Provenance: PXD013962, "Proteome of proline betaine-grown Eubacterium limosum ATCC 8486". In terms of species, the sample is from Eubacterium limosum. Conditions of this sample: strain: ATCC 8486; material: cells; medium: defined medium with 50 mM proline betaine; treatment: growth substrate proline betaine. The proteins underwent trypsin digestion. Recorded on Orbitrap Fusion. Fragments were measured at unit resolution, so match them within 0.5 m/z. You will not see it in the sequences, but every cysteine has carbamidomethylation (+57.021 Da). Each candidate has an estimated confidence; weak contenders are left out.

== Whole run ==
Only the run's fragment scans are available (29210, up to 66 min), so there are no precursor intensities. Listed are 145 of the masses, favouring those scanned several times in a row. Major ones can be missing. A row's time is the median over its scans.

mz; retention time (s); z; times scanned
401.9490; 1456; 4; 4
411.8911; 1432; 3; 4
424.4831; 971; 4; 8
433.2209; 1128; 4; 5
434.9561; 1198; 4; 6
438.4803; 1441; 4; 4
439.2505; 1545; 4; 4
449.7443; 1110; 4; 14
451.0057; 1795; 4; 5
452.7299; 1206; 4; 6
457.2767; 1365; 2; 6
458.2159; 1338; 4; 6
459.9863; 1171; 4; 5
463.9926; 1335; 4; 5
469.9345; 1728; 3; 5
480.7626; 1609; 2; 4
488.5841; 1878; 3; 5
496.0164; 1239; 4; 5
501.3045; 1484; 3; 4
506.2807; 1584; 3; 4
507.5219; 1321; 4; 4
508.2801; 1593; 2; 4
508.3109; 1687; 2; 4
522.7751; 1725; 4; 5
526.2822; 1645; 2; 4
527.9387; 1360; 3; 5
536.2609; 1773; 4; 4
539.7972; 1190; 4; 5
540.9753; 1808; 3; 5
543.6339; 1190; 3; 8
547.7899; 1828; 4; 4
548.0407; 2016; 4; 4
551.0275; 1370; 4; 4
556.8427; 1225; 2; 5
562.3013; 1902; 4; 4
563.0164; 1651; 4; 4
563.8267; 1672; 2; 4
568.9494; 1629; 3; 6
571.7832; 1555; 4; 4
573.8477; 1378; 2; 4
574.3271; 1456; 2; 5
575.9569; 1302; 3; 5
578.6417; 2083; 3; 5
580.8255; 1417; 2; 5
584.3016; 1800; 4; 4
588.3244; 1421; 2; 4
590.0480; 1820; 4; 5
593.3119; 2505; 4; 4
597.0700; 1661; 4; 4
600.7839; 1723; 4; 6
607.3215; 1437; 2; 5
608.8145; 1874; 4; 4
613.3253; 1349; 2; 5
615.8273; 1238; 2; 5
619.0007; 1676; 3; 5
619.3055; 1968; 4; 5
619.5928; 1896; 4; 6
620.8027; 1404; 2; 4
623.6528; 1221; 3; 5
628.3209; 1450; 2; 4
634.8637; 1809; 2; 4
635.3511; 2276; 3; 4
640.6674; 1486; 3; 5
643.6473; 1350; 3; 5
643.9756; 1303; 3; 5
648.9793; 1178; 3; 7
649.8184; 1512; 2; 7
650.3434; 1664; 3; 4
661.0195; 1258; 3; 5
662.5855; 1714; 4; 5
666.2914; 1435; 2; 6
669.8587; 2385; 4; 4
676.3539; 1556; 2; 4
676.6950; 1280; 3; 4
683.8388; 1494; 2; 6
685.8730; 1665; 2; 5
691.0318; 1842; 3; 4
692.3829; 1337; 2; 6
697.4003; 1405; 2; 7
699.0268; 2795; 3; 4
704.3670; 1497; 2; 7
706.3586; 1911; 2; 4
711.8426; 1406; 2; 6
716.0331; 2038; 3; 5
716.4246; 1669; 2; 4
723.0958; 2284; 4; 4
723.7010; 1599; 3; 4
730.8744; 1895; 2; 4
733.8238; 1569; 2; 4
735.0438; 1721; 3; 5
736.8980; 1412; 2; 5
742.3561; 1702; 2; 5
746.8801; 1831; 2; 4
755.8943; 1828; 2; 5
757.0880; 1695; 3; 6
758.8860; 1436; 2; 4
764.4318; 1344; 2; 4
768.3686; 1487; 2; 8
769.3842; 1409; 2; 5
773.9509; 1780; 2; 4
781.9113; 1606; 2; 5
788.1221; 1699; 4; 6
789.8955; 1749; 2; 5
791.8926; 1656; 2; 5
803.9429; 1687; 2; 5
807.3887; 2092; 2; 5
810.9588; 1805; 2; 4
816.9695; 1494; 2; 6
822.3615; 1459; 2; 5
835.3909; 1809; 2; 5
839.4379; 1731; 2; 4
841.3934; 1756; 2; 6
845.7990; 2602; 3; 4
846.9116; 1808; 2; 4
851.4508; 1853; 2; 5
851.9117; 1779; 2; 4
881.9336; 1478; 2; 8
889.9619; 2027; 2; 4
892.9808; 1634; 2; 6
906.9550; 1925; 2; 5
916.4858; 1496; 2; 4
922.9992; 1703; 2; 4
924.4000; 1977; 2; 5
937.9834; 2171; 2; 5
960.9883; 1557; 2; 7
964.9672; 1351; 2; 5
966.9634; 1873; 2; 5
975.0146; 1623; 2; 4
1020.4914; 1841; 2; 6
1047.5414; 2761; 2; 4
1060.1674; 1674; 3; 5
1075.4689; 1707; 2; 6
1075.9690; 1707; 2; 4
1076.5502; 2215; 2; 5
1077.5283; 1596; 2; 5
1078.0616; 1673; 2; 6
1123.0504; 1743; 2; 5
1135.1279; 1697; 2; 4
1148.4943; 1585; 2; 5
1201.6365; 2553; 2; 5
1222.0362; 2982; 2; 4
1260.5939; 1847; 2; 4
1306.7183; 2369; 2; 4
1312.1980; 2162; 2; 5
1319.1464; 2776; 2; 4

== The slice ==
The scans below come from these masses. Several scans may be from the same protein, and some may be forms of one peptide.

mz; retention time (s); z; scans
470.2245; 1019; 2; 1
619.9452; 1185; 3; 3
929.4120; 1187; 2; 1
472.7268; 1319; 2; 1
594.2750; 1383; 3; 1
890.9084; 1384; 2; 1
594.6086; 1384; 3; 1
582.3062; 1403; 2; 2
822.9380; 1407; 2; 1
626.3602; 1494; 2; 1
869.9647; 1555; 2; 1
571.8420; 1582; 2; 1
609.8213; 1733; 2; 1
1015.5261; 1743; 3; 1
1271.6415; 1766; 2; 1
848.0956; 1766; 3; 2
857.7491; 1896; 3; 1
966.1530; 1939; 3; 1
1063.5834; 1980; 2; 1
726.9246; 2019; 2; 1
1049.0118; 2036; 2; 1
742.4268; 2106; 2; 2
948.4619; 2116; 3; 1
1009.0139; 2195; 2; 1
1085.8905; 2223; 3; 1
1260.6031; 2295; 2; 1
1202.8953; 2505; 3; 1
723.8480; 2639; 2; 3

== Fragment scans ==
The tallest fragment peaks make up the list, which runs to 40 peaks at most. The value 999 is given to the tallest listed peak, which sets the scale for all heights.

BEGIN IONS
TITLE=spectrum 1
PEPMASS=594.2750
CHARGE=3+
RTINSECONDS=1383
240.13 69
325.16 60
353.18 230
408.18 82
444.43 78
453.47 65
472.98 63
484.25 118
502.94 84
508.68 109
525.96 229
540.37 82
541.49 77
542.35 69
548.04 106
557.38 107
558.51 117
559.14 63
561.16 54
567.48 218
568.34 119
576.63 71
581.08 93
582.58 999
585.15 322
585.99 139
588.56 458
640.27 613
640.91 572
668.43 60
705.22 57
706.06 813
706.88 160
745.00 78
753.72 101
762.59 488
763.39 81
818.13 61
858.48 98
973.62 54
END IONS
Peak assignments:
444.43  y8²⁺
525.96  y9²⁺ +Y
561.16  y10²⁺ +A
640.27  y12²⁺ +TG
706.06  y13²⁺ +M
762.59  y14²⁺ +I
508.68  y14³⁺
240.13  b2-H2O
353.18  b3-H2O
484.25  b4-H2O
585.15  b5-H2O
588.56  prec-H2O³⁺
585.99  b5-H2O isotope
Assignment: EQIMTGAYGCSIAHSR
Est. probability: 90%

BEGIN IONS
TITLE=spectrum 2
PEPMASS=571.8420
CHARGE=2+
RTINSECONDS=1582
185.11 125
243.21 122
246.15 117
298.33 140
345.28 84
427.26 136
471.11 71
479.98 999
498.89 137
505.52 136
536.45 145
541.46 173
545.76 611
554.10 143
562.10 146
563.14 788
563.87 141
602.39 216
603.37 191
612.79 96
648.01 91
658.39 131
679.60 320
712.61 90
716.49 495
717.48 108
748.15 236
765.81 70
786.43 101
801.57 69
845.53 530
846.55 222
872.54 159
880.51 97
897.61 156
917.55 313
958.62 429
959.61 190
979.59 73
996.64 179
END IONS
Peak assignments:
246.15  y2 +VK
345.28  y3 +V
602.39  y6 +GSL
716.49  y7 +N
845.53  y8 +E
958.62  y9 +L
479.98  y9²⁺
536.45  y10²⁺ +L
185.11  b2 +AL
298.33  b3 +L
427.26  b4 +E
541.46  b5 +N
897.61  b9
996.64  b10 +V
471.11  y9-H2O²⁺
880.51  b9-NH3
979.59  b10-NH3
563.14  prec-H2O²⁺
717.48  y7 isotope
846.55  y8 isotope
959.61  y9 isotope
Assignment: ALLENGSLVVK
Est. probability: 99%

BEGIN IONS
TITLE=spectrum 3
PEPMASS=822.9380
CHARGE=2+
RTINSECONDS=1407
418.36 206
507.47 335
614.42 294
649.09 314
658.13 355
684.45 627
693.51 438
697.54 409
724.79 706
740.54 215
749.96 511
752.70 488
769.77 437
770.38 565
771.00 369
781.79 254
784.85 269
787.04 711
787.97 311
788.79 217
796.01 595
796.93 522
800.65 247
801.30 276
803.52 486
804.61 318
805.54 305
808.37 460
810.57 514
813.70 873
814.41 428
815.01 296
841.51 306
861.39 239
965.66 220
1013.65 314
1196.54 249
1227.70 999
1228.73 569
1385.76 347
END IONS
Peak assignments:
418.36  y4
1196.54  y11
800.65  b6
1013.65  b8 +NV
507.47  b8²⁺
1227.70  b10 +VD
658.13  b11²⁺ +S
1385.76  b12 +A
693.51  b12²⁺
749.96  b13²⁺ +L
614.42  y6-H2O or b10²⁺
813.70  prec-H2O²⁺
1228.73  b10 isotope
Assignment: RYEHTLNVVDSALK
Est. probability: 99%

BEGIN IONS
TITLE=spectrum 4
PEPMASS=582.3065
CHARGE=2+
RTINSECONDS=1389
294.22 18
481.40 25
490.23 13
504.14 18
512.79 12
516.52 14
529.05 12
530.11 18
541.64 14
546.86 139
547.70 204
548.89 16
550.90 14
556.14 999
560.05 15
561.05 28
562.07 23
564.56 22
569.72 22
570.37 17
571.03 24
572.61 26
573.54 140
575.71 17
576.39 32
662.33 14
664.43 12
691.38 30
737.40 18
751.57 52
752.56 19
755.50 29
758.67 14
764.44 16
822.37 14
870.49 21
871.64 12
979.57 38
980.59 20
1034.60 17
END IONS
Peak assignments:
979.57  y10
755.50  b9
870.49  b10 +D
576.39  y5-NH3
481.40  y10-H2O²⁺
573.54  prec-H2O²⁺
871.64  b10 isotope
980.59  y10 isotope
Assignment: IAGGTGNAIDFK
Est. probability: 90%

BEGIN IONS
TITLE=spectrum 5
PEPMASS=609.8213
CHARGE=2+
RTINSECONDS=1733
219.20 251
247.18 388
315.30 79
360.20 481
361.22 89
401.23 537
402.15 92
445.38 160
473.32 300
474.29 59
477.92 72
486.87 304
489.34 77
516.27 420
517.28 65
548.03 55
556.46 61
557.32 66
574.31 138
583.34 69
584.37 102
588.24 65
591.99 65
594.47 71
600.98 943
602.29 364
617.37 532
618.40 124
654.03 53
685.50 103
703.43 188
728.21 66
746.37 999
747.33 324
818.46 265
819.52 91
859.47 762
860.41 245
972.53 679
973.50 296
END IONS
Peak assignments:
401.23  y3 +PER
516.27  y4 +D
617.37  y5 +T
746.37  y6 +E
859.47  y7 +L
972.53  y8 +L
486.87  y8²⁺
247.18  b2 +VF
360.20  b3 +L
473.32  b4 +L
602.29  b5 +E
703.43  b6 +T
818.46  b7 +D
728.21  y6-H2O
477.92  y8-H2O²⁺
584.37  b5-H2O
685.50  b6-H2O
219.20  a2
445.38  a4
574.31  a5
600.98  prec-H2O²⁺
361.22  b3 isotope
402.15  y3 isotope
474.29  b4 isotope
517.28  y4 isotope
618.40  y5 isotope
747.33  y6 isotope
819.52  b7 isotope
860.41  y7 isotope
973.50  y8 isotope
Assignment: VFLLETDPER
Est. probability: 99%

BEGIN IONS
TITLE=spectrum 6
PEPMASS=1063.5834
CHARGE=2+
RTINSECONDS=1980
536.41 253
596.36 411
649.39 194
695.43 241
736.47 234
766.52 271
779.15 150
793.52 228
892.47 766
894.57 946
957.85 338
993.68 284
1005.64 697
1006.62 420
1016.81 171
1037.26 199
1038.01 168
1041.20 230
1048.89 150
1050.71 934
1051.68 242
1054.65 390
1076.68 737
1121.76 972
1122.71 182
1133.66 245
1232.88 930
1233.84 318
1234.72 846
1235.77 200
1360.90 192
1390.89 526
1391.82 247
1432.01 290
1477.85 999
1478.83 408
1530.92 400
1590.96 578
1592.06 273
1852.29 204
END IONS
Peak assignments:
596.36  y5
695.43  y6 +V
766.52  y7 +A
894.57  y9 +GA
993.68  y10 +V
1050.71  y11 +G
1121.76  y12 +A
1234.72  y13 +I
1390.89  y15 +GV
1477.85  y16 +S
1590.96  y17 +I
957.85  y20²⁺ +GHE
536.41  b5
649.39  b6 +I
736.47  b7 +S
793.52  b8 +G
892.47  b9 +V
1005.64  b10 +I
1076.68  b11 +A
1133.66  b12 +G
1232.88  b13 +V
1360.90  b15 +GA
1432.01  b16 +A
1530.92  b17 +V
1054.65  prec-H2O²⁺
1006.62  b10 isotope
1051.68  y11 isotope
1122.71  y12 isotope
1233.84  b13 isotope
1235.77  y13 isotope
1391.82  y15 isotope
1478.83  y16 isotope
1592.06  y17 isotope
Assignment: VLGHEISGVIAGVGAAVTGYQK
Est. probability: 99%

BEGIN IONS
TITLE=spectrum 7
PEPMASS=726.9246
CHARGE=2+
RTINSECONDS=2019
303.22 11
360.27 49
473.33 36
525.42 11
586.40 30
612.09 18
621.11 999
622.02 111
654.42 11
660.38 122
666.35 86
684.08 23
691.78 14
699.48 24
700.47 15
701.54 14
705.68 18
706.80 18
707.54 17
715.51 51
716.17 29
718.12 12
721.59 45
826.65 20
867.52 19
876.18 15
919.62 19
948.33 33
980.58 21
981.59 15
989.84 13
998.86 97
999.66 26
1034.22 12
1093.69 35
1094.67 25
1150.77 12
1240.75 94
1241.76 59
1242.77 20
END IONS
Peak assignments:
303.22  y3 +AGR
360.27  y4 +G
473.33  y5 +I
586.40  y6 +I
699.48  y7 +L
1240.75  y12
621.11  y12²⁺
867.52  b8
980.58  b9 +I
1093.69  b10 +I
981.59  b9 isotope
1094.67  b10 isotope
1241.76  y12 isotope
Assignment: LVPDDTLLIIGAGR
Est. probability: 90%

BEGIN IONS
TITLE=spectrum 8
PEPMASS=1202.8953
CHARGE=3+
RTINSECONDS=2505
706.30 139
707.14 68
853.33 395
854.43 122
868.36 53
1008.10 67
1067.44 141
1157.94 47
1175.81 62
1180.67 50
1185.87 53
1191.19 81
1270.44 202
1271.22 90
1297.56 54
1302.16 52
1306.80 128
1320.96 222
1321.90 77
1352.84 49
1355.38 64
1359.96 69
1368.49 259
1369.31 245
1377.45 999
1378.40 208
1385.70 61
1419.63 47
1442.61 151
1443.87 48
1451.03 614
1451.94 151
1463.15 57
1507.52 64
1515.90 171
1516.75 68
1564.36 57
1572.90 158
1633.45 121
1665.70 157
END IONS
Peak assignments:
706.30  y6
853.33  y7 +F
1067.44  y9 +TL
1306.80  y22²⁺
1419.63  y24²⁺ +LL
1008.10  b18²⁺
1270.44  b22²⁺
1320.96  b23²⁺ +T
1377.45  b24²⁺ +L
1451.03  b25²⁺ +F
1665.70  b29²⁺
1297.56  y22-H2O²⁺
707.14  y6 isotope
854.43  y7 isotope
Assignment: EVILANQLLNEELDSLYGEHEETLFENGEEE as its M+1 isotope
Est. probability: 35%
Lower-ranked matches: EVILAN[Deamidated]QLLNEELDSLYGEHEETLFENGEEE - 15%; EVILANQLLN[Deamidated]EELDSLYGEHEETLFENGEEE - 5%; other - 45%

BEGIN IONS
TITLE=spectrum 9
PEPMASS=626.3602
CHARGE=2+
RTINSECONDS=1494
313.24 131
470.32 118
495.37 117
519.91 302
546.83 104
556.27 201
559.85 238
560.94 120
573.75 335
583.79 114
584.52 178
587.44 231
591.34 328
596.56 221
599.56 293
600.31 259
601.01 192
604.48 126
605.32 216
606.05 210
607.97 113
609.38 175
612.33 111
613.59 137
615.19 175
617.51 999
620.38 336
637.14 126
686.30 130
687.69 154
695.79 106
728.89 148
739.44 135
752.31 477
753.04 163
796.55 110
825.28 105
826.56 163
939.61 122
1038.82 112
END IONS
Peak assignments:
470.32  y4
739.44  y7 +LGV
826.56  y8 +S
939.61  y9 +L
1038.82  y10 +V
519.91  y10²⁺
313.24  b3 +NVV
495.37  b5-H2O
609.38  b6-NH3 or y6-NH3
617.51  prec-H2O²⁺
Assignment: NVVLSLGVHTGR
Est. probability: 80%
Lower-ranked matches: other - 20%

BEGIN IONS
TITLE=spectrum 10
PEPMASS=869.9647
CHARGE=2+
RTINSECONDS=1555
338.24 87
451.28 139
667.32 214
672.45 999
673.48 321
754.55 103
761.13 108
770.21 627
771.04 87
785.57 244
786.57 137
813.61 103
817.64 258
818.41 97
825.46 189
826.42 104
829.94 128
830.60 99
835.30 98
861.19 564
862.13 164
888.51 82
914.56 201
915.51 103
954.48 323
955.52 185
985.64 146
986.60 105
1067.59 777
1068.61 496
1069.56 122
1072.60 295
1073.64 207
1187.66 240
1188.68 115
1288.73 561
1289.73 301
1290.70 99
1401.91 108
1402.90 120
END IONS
Peak assignments:
672.45  y6
785.57  y7 +I
914.56  y8 +E
985.64  y9 +A
1072.60  y10 +S
1187.66  y11 +D
1288.73  y12 +T
1401.91  y13 +L
770.21  y14²⁺ +H
813.61  y15²⁺ +S
338.24  b3 +ISH
451.28  b4 +L
667.32  b6 +TD
754.55  b7 +S
825.46  b8 +A
954.48  b9 +E
1067.59  b10 +I
761.13  y14-H2O²⁺
861.19  prec-H2O²⁺
673.48  y6 isotope
786.57  y7 isotope
826.42  b8 isotope
915.51  y8 isotope
955.52  b9 isotope
986.60  y9 isotope
1068.61  b10 isotope
1073.64  y10 isotope
1188.68  y11 isotope
1289.73  y12 isotope
Assignment: ISHLTDSAEIPVESIK
Est. probability: 99%

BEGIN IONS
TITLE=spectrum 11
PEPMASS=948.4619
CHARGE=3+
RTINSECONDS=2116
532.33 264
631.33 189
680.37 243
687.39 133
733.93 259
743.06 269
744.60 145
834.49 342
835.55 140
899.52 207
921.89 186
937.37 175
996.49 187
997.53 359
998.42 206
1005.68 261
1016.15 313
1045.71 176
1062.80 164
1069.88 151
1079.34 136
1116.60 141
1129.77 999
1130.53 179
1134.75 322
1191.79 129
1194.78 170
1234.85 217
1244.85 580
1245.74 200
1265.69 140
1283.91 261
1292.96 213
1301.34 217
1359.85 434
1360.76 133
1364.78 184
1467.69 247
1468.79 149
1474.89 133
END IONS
Peak assignments:
687.39  y6
834.49  y7 +F
1062.80  y9 +DL
1191.79  y10 +E
1359.85  y12 +PA
680.37  y12²⁺
1474.89  y13 +D
1129.77  y20²⁺
1244.85  y22²⁺ +TE
1301.34  y23²⁺ +I
743.06  b13²⁺
1005.68  b18²⁺
1079.34  b19²⁺ +F
733.93  b13-H2O²⁺
996.49  b18-H2O²⁺
1134.75  b20-H2O²⁺
1292.96  b23²⁺ or y23-NH3²⁺
835.55  y7 isotope
1360.76  y12 isotope
Assignment: QNITEPSGHYLEDPAEDLFEQAVLK
Est. probability: 90%

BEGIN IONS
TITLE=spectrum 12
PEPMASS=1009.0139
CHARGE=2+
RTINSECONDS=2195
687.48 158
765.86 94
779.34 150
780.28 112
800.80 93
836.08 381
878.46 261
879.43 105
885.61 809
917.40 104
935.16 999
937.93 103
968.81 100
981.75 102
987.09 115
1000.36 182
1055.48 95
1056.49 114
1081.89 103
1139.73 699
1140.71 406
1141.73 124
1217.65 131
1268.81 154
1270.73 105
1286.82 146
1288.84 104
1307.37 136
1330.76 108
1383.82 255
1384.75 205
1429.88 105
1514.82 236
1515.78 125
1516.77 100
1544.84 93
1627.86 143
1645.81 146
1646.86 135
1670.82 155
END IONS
Peak assignments:
687.48  y7
1139.73  y11
1268.81  y12 +E
1383.82  y13 +D
1514.82  y14 +M
1627.86  y15 +I
878.46  b7
1217.65  b10 +PLE
1330.76  b11 +I
1429.88  b12 +V
1544.84  b13 +D
1645.81  b14 +T
1000.36  prec-H2O²⁺
879.43  b7 isotope
1140.71  y11 isotope
1384.75  y13 isotope
1515.78  y14 isotope
1646.86  b14 isotope
Assignment: FIEIMDEPLEIVDTPGAK
Est. probability: 99%

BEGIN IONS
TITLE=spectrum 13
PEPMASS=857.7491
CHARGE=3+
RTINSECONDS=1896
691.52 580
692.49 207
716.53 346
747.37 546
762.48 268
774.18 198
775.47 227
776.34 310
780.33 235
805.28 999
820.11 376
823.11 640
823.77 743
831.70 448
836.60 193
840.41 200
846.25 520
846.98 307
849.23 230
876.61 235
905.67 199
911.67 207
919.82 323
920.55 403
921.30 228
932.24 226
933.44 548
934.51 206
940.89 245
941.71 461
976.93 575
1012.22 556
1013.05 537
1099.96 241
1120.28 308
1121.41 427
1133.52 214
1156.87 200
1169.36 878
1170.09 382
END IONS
Peak assignments:
691.52  y6
762.48  y7 +A
876.61  y8 +N
933.44  y9 +G
919.82  y16²⁺
976.93  y17²⁺ +I
1012.22  y18²⁺ +A
1133.52  y20²⁺ +NE
1169.36  y21²⁺ +A
1120.28  b10
820.11  b14²⁺
905.67  b16²⁺ +GN
940.89  b17²⁺ +A
1099.96  b20²⁺ +GFL
1156.87  b21²⁺ +N
692.49  y6 isotope
934.51  y9 isotope
Assignment: SFANEAIEEEKFNEGNAGFLNIK
Est. probability: 99%

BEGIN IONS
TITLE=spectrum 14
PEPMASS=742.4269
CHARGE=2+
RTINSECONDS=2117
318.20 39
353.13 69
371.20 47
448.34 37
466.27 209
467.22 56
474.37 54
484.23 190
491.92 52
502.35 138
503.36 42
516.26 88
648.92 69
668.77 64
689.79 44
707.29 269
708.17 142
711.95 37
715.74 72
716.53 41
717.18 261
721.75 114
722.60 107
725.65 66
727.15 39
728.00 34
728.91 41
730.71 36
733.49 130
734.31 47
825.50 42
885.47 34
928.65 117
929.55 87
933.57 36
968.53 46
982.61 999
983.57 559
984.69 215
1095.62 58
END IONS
Peak assignments:
516.26  y4
885.47  y8
982.61  y9 +P
491.92  y9²⁺
1095.62  y10 +L
502.35  b5
968.53  b10
371.20  b4-H2O
484.23  b5-H2O
474.37  a5
733.49  prec-H2O²⁺
503.36  b5 isotope
983.57  y9 isotope
Assignment: STLSLPGQALDLLR
Est. probability: 90%

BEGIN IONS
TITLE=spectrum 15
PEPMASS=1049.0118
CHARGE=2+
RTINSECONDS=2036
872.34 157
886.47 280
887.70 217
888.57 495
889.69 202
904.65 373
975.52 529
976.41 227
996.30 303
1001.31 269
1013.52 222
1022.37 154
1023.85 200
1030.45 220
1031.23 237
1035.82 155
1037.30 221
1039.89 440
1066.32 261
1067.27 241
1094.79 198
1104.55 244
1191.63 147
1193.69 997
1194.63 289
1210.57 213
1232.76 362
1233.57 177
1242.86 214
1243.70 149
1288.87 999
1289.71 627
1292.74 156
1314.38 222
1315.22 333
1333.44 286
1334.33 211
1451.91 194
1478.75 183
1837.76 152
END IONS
Peak assignments:
888.57  y9
975.52  y10 +S
1193.69  y12 +FA
1292.74  y13 +V
1478.75  y15 +DA
1013.52  y20²⁺
904.65  b9
1837.76  b19
886.47  b9-H2O
1104.55  b11-H2O
1191.63  b12-H2O
1039.89  prec-H2O²⁺
889.69  y9 isotope
976.41  y10 isotope
1194.63  y12 isotope
Assignment: AETLGFDAVFASGQDAEGAIK
Est. probability: 90%

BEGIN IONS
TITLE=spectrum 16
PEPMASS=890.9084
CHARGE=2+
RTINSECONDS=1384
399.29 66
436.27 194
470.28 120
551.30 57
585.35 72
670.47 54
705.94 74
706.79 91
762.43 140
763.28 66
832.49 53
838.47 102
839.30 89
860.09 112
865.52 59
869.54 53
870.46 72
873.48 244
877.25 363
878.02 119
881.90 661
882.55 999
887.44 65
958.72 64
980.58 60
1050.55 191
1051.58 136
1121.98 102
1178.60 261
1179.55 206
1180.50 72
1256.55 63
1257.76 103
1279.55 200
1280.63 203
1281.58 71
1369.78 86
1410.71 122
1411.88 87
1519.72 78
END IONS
Peak assignments:
399.29  y3 +HSR
470.28  y4 +A
670.47  y6 +SI
887.44  y8 +GC
1050.55  y9 +Y
1178.60  y11 +GA
1279.55  y12 +T
1410.71  y13 +M
705.94  y13²⁺
762.43  y14²⁺ +I
1519.72  b14
869.54  y8-H2O
870.46  y8-NH3
585.35  b5-H2O
881.90  prec-H2O²⁺
1051.58  y9 isotope
1179.55  y11 isotope
1280.63  y12 isotope
1411.88  y13 isotope
Assignment: EQIMTGAYGCSIAHSR
Est. probability: 99%

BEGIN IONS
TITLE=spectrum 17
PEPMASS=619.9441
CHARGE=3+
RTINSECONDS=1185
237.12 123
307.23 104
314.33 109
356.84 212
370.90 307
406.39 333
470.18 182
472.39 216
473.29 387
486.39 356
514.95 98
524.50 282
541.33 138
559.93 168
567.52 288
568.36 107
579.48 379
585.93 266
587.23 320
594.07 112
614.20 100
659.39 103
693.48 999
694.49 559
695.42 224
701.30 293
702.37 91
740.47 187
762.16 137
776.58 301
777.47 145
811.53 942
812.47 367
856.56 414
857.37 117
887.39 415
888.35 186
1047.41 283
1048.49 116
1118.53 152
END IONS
Peak assignments:
307.23  y2 +CK
470.18  y3 +Y
541.33  y4 +A
701.30  y5 +C
887.39  y7 +GE
1047.41  y8 +C
524.50  y8²⁺
1118.53  y9 +A
559.93  y9²⁺
693.48  y12²⁺ +PGI
762.16  y13²⁺ +H
587.23  y15³⁺ +HV
473.29  b4
314.33  b6²⁺ +PG
740.47  b7 +I
370.90  b7²⁺
406.39  b8²⁺ +A
486.39  b9²⁺ +C
514.95  b10²⁺ +G
579.48  b11²⁺ +E
659.39  b12²⁺ +C
776.58  b14²⁺ +AY
856.56  b15²⁺ +C
237.12  b2 or b4²⁺
811.53  b8 or y14²⁺
614.20  prec-H2O³⁺
702.37  y5 isotope
888.35  y7 isotope
1048.49  y8 isotope
Assignment: VHVHPGIACGECAYCK
Est. probability: 99%

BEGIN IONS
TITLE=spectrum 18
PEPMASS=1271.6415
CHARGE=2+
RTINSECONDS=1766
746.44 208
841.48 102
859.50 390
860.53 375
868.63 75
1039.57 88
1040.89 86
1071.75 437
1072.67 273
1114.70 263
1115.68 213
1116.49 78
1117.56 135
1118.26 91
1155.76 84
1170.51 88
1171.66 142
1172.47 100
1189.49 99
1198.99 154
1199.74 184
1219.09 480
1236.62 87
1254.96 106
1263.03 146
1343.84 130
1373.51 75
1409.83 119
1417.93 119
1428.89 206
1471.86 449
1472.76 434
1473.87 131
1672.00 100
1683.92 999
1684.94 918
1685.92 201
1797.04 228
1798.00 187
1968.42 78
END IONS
Peak assignments:
1114.70  y9
1343.84  y11 +TQ
1471.86  y13 +GA
1683.92  y15 +PD
1797.04  y16 +I
746.44  b7
859.50  b8 +I
1071.75  b10 +PD
1199.74  b12 +GA
1428.89  b14 +TQ
841.48  b8-H2O
1171.66  a12
1263.03  prec-H2O²⁺
1072.67  b10 isotope
1115.68  y9 isotope
1472.76  y13 isotope
1684.94  y15 isotope
1798.00  y16 isotope
Assignment: FGHFSGIIPDGATQPEINTLHYK
Est. probability: 70%
Lower-ranked matches: FGHFSGIIPDGATQPEINTIHYK - 20%

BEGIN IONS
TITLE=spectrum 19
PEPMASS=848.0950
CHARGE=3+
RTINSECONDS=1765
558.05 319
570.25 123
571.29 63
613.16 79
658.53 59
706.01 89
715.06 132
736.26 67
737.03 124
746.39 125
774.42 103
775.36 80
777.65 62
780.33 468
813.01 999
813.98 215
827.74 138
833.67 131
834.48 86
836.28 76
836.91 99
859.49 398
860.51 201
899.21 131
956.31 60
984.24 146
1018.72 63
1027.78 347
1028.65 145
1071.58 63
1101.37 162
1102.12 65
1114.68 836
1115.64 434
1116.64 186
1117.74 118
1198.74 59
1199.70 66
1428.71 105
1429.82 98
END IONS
Peak assignments:
1114.68  y9
558.05  y9²⁺
736.26  y13²⁺
899.21  y16²⁺ +IPD
984.24  y18²⁺ +GI
1027.78  y19²⁺ +S
1101.37  y20²⁺ +F
780.33  y21³⁺ +H
746.39  b7
859.49  b8 +I
1071.58  b10 +PD
1199.70  b12 +GA
1428.71  b14 +TQ
715.06  b14²⁺
827.74  b16²⁺ +PE
833.67  y15-H2O²⁺
1018.72  y19-H2O²⁺
706.01  b14-H2O²⁺
860.51  b8 isotope
1115.64  y9 isotope
1429.82  b14 isotope
Assignment: FGHFSGIIPDGATQPEINTLHYK
Est. probability: 75%
Lower-ranked matches: FGHFSGIIPDGATQPEINTIHYK - 25%

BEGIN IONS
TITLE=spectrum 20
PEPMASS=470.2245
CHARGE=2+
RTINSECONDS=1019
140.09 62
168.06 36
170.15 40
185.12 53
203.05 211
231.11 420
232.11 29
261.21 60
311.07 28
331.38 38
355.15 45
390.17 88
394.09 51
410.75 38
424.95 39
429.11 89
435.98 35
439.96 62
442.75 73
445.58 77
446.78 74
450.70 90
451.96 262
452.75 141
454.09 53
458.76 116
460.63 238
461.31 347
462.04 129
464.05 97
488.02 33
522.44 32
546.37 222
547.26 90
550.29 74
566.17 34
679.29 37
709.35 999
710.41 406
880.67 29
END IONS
Peak assignments:
261.21  y2 +NK
390.17  y3 +E
546.37  y5 +GV
709.35  y6 +Y
355.15  y6²⁺
231.11  b2 +TE
394.09  b3 +Y
550.29  b5 +GV
679.29  b6 +E
410.75  y7-H2O²⁺
203.05  a2
461.31  prec-H2O²⁺
462.04  prec-NH3²⁺
547.26  y5 isotope
710.41  y6 isotope
Assignment: TEYGVENK
Est. probability: 99%

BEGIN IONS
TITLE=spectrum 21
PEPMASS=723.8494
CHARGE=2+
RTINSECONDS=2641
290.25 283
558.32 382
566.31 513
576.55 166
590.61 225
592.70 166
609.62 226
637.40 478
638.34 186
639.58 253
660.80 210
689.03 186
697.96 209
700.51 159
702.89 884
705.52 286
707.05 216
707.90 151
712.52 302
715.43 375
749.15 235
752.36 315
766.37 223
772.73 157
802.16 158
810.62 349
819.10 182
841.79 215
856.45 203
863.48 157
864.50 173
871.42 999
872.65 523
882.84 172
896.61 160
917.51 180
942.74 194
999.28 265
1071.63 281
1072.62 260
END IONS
Peak assignments:
290.25  y2 +DR
566.31  y4 +FE
637.40  y5 +A
871.42  y7 +FS
1071.63  y9 +SL
810.62  b7
558.32  b5-H2O
705.52  b6-H2O
863.48  b8-H2O
638.34  y5 isotope
Assignment: DLFSLFSAFEDR
Est. probability: 99%

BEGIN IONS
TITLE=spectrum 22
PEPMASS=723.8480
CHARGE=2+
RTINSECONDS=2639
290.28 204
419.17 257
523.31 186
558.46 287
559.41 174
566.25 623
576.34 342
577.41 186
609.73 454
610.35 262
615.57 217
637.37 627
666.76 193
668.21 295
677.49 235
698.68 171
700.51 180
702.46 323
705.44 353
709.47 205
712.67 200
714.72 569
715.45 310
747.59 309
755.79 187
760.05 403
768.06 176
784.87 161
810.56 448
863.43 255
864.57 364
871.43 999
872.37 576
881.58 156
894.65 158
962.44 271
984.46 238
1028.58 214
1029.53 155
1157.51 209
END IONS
The same precursor as scan 21 and at about the same time. Recurring here: that scan's b7, y2, y4, y5 and y7.
Peak assignments:
290.28  y2 +DR
419.17  y3 +E
566.25  y4 +F
637.37  y5 +A
871.43  y7 +FS
984.46  y8 +L
609.73  y10²⁺ +FS
576.34  b5
810.56  b7 +FS
881.58  b8 +A
1028.58  b9 +F
1157.51  b10 +E
558.46  b5-H2O
705.44  b6-H2O
863.43  b8-H2O
714.72  prec-H2O²⁺
872.37  y7 isotope
1029.53  b9 isotope
Assignment: DLFSLFSAFEDR
Est. probability: 99%

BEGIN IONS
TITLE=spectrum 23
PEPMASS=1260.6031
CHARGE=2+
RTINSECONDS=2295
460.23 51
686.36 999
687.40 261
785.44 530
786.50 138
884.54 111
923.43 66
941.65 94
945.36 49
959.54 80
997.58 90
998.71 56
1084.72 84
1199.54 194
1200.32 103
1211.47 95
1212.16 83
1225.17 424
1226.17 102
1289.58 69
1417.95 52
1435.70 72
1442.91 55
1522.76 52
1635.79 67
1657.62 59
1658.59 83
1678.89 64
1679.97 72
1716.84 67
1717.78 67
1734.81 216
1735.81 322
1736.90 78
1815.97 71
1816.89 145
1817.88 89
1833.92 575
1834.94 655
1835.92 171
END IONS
Peak assignments:
460.23  y4
686.36  y6 +PE
785.44  y7 +V
884.54  y8 +V
997.58  y9 +L
1289.58  y11 +EY
1417.95  y12 +Q
1678.89  y15 +GGF
1522.76  b13
1635.79  b14 +L
1734.81  b15 +V
1833.92  b16 +V
1716.84  b15-H2O
1815.97  b16-H2O
1816.89  b16-NH3
687.40  y6 isotope
786.50  y7 isotope
998.71  y9 isotope
1679.97  y15 isotope
1817.88  b16-NH3 isotope
1834.94  b16 isotope
Assignment: IMGFNYDGGFQEYLVVPEEGVR as its M+1 isotope
Est. probability: 90%

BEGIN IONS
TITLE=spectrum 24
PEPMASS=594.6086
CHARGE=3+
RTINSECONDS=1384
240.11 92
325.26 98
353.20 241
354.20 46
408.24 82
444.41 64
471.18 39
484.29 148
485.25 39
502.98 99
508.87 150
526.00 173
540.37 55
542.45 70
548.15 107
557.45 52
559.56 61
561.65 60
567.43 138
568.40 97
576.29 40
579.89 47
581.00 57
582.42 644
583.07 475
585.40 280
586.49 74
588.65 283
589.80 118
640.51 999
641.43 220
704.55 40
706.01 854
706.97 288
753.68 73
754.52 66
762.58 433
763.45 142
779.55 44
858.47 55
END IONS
Peak assignments:
583.07  y5
444.41  y8²⁺ +GCS
526.00  y9²⁺ +Y
640.51  y12²⁺ +TGA
706.01  y13²⁺ +M
762.58  y14²⁺ +I
508.87  y14³⁺
240.11  b2-H2O
353.20  b3-H2O
484.29  b4-H2O
585.40  b5-H2O
588.65  prec-H2O³⁺
586.49  b5-H2O isotope
Assignment: EQIMTGAYGCSIAHSR as its M+1 isotope
Est. probability: 99%

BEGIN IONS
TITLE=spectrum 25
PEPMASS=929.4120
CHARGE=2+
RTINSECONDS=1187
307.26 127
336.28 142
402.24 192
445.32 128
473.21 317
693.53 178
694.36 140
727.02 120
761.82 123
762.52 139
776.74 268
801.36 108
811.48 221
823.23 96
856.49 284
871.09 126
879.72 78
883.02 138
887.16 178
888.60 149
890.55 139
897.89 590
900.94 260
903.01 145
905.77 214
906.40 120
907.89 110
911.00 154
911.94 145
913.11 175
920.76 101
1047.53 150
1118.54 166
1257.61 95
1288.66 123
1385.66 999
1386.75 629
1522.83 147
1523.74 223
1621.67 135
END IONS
The same neutral mass as scan 17, at another charge and at about the same time. Recurring here: scan 17's b4, b15²⁺, y2, y8, y9, y12²⁺ and y13²⁺.
Peak assignments:
307.26  y2 +CK
1047.53  y8
1118.54  y9 +A
1288.66  y11 +GI
1385.66  y12 +P
693.53  y12²⁺
1522.83  y13 +H
761.82  y13²⁺
1621.67  y14 +V
879.72  y15²⁺ +H
336.28  b3 +VHV
473.21  b4 +H
856.49  b15²⁺
871.09  y15-H2O²⁺
445.32  a4
1523.74  a14
811.48  b8 or y14²⁺
920.76  prec-H2O²⁺
1386.75  y12 isotope
Assignment: VHVHPGIACGECAYCK
Est. probability: 99%

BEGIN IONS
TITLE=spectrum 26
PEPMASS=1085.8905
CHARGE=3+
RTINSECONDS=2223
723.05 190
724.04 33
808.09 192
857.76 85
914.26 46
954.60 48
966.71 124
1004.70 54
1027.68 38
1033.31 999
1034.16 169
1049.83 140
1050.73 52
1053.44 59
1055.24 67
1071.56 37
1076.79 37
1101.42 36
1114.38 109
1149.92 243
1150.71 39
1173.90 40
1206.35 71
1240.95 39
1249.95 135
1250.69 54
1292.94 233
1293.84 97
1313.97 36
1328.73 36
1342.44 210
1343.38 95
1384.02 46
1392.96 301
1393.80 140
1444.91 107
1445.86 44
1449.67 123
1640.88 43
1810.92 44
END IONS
Peak assignments:
1444.91  y12
723.05  y12²⁺
1249.95  y22²⁺
1392.96  y25²⁺ +EGV
1449.67  y26²⁺ +I
966.71  y26³⁺
1076.79  b21²⁺
1640.88  y14-NH3
1149.92  y20²⁺ or b22²⁺
1445.86  y12 isotope
Assignment: GSLTIEGVLSMLAPQTNVVQIM[Oxidation]INHMSAER
Est. probability: 35%
Lower-ranked matches: GSLTIEGVLSMLAPQTNVVQIMINHM[Oxidation]SAER - 20%; other - 45%

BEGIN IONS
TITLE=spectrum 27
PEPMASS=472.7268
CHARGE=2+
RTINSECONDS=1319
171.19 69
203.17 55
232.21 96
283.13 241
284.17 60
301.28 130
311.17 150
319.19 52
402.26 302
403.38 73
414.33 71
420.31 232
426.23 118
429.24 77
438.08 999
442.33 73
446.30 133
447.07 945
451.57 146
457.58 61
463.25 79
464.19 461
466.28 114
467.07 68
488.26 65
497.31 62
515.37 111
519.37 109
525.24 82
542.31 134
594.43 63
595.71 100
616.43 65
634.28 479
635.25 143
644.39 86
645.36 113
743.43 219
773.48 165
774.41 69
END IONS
Peak assignments:
232.21  y2 +GR
319.19  y3 +S
420.31  y4 +T
519.37  y5 +V
634.28  y6 +D
311.17  b2 +FY
426.23  b3 +D
525.24  b4 +V
301.28  y3-H2O
616.43  y6-H2O
283.13  a2
497.31  a4
464.19  prec-H2O²⁺
635.25  y6 isotope
Assignment: FYDVTSGR
Est. probability: 99%

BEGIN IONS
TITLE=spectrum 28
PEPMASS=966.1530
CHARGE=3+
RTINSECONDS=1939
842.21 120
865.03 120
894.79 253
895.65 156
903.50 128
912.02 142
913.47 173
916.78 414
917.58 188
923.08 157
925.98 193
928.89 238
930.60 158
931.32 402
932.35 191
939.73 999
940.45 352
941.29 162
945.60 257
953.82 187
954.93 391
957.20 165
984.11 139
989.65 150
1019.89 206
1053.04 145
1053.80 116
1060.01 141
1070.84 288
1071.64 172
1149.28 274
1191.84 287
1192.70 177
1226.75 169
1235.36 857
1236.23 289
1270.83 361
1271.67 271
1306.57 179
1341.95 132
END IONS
Peak assignments:
1070.84  y19²⁺
1191.84  y21²⁺ +NQ
1235.36  y22²⁺ +S
1270.83  y23²⁺ +A
1341.95  y25²⁺ +AA
Assignment: ITAAASNQYNLTGLEAGHSYVFQLEAK
Est. probability: 90%

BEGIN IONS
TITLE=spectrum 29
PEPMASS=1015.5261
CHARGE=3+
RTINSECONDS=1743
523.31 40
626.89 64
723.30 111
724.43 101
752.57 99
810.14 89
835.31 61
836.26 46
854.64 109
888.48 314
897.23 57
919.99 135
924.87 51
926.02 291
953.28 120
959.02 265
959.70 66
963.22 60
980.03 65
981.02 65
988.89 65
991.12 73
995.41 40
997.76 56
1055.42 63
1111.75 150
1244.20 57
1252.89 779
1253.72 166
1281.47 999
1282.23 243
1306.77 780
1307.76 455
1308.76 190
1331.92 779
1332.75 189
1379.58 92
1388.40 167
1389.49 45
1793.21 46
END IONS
Peak assignments:
752.57  y6
626.89  y11²⁺
810.14  y14²⁺ +RPI
1055.42  y18²⁺
1111.75  y19²⁺ +L
1252.89  y22²⁺ +PGQ
1281.47  y23²⁺ +G
854.64  y23³⁺
1331.92  y24²⁺ +T
1388.40  y25²⁺ +L
926.02  y25³⁺
959.02  y26³⁺ +V
897.23  b17²⁺
981.02  b19²⁺ +PA
919.99  y25-H2O³⁺
523.31  b6-H2O
1379.58  y25-H2O²⁺ or y25-NH3²⁺
Assignment: AVVLTGPGQLEMTERPIPACGDHEVLVR
Est. probability: 90%

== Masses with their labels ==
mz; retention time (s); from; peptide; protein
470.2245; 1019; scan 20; TEYGVENK; yqeK
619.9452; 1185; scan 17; VHVHPGIACGECAYCK; Enoyl reductase (ER) domain-containing protein (A0AAC9QWA1)
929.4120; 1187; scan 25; VHVHPGIACGECAYCK; Enoyl reductase (ER) domain-containing protein (A0AAC9QWA1)
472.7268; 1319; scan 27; FYDVTSGR; ABC transporter ATP-binding protein (A0AAC9W4E3)
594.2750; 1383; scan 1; EQIMTGAYGCSIAHSR; Enoyl reductase (ER) domain-containing protein (A0AAC9QWA1)
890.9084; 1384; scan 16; EQIMTGAYGCSIAHSR; Enoyl reductase (ER) domain-containing protein (A0AAC9QWA1)
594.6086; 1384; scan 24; EQIMTGAYGCSIAHSR as its M+1 isotope; Enoyl reductase (ER) domain-containing protein (A0AAC9QWA1)
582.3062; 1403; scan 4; IAGGTGNAIDFK; ubiB
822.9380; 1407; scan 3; RYEHTLNVVDSALK; yqeK
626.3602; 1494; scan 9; NVVLSLGVHTGR (uncertain); ubiB, if the peptide is right
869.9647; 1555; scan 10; ISHLTDSAEIPVESIK; Uncharacterized protein (A0AAC9W2A4)
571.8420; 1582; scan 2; ALLENGSLVVK; Enoyl reductase (ER) domain-containing protein (A0AAC9QWA1)
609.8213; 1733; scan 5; VFLLETDPER; Enoyl reductase (ER) domain-containing protein (A0AAC9QWA1)
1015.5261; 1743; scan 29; AVVLTGPGQLEMTERPIPACGDHEVLVR; Enoyl reductase (ER) domain-containing protein (A0AAC9QWA1)
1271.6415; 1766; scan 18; FGHFSGIIPDGATQPEINTLHYK (I or L uncertain); Enoyl reductase (ER) domain-containing protein (A0AAC9QWA1)
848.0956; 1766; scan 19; FGHFSGIIPDGATQPEINTLHYK (I or L uncertain); Enoyl reductase (ER) domain-containing protein (A0AAC9QWA1)
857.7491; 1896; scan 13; SFANEAIEEEKFNEGNAGFLNIK; ABC transporter ATP-binding protein (A0AAC9W4E3)
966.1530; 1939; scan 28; ITAAASNQYNLTGLEAGHSYVFQLEAK; Fibronectin type III domain-containing protein (A0ABT5UKK7)
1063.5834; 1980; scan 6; VLGHEISGVIAGVGAAVTGYQK; Enoyl reductase (ER) domain-containing protein (A0AAC9QWA1)
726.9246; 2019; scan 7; LVPDDTLLIIGAGR; Enoyl reductase (ER) domain-containing protein (A0AAC9QWA1)
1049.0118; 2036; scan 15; AETLGFDAVFASGQDAEGAIK; Enoyl reductase (ER) domain-containing protein (A0AAC9QWA1)
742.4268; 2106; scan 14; STLSLPGQALDLLR; ubiB
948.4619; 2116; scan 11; QNITEPSGHYLEDPAEDLFEQAVLK; Uncharacterized protein (A0AAC9W2A4)
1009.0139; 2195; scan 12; FIEIMDEPLEIVDTPGAK; ABC transporter ATP-binding protein (A0AAC9W4E3)
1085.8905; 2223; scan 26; GSLTIEGVLSMLAPQTNVVQIM[Oxidation]INHMSAER (only a guess); ubiB, if the peptide is right
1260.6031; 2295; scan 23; IMGFNYDGGFQEYLVVPEEGVR as its M+1 isotope; Enoyl reductase (ER) domain-containing protein (A0AAC9QWA1)
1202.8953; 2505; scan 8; EVILANQLLNEELDSLYGEHEETLFENGEEE as its M+1 isotope (only a guess); Uncharacterized protein (A0AAC9W2A4), if the peptide is right
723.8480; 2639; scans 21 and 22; DLFSLFSAFEDR; Uncharacterized protein (A0AAC9W2A4)

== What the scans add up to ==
- Scans 1, 2, 5, 6, 7, 15, 16, 17, 18, 19, 23, 24, 25 and 29: 10 peptides of Enoyl reductase (ER) domain-containing protein (B2M23_15330, A0AAC9QWA1). These scans cover residues 3-30, 56-77, 81-96, 108-129, 164-177, 194-203, 207-227, 261-299 and 303-313 of its 345 residues.
- Scans 3 and 20: 2 peptides of bis(5'-nucleosyl)-tetraphosphatase (symmetrical) (yqeK, A0AAC9W481). These scans cover residues 18-31 and 94-101 of its 196 residues.
- Scans 4 and 14: 2 peptides of ABC1 atypical kinase-like domain-containing protein (ubiB, A0A6N3EKI0). These scans cover residues 175-186 and 451-464 of its 553 residues. Scans 9 and 26 may belong here too.
- Scans 10, 11, 21 and 22: 3 peptides of Uncharacterized protein (B2M23_03920, A0AAC9W2A4). These scans cover residues 20-31 and 36-76 of its 548 residues. Scan 8 may belong here too.
- Scans 12, 13 and 27: 3 peptides of ABC transporter ATP-binding protein (B2M23_19820, A0AAC9W4E3). These scans cover residues 222-244, 321-338 and 397-404 of its 593 residues.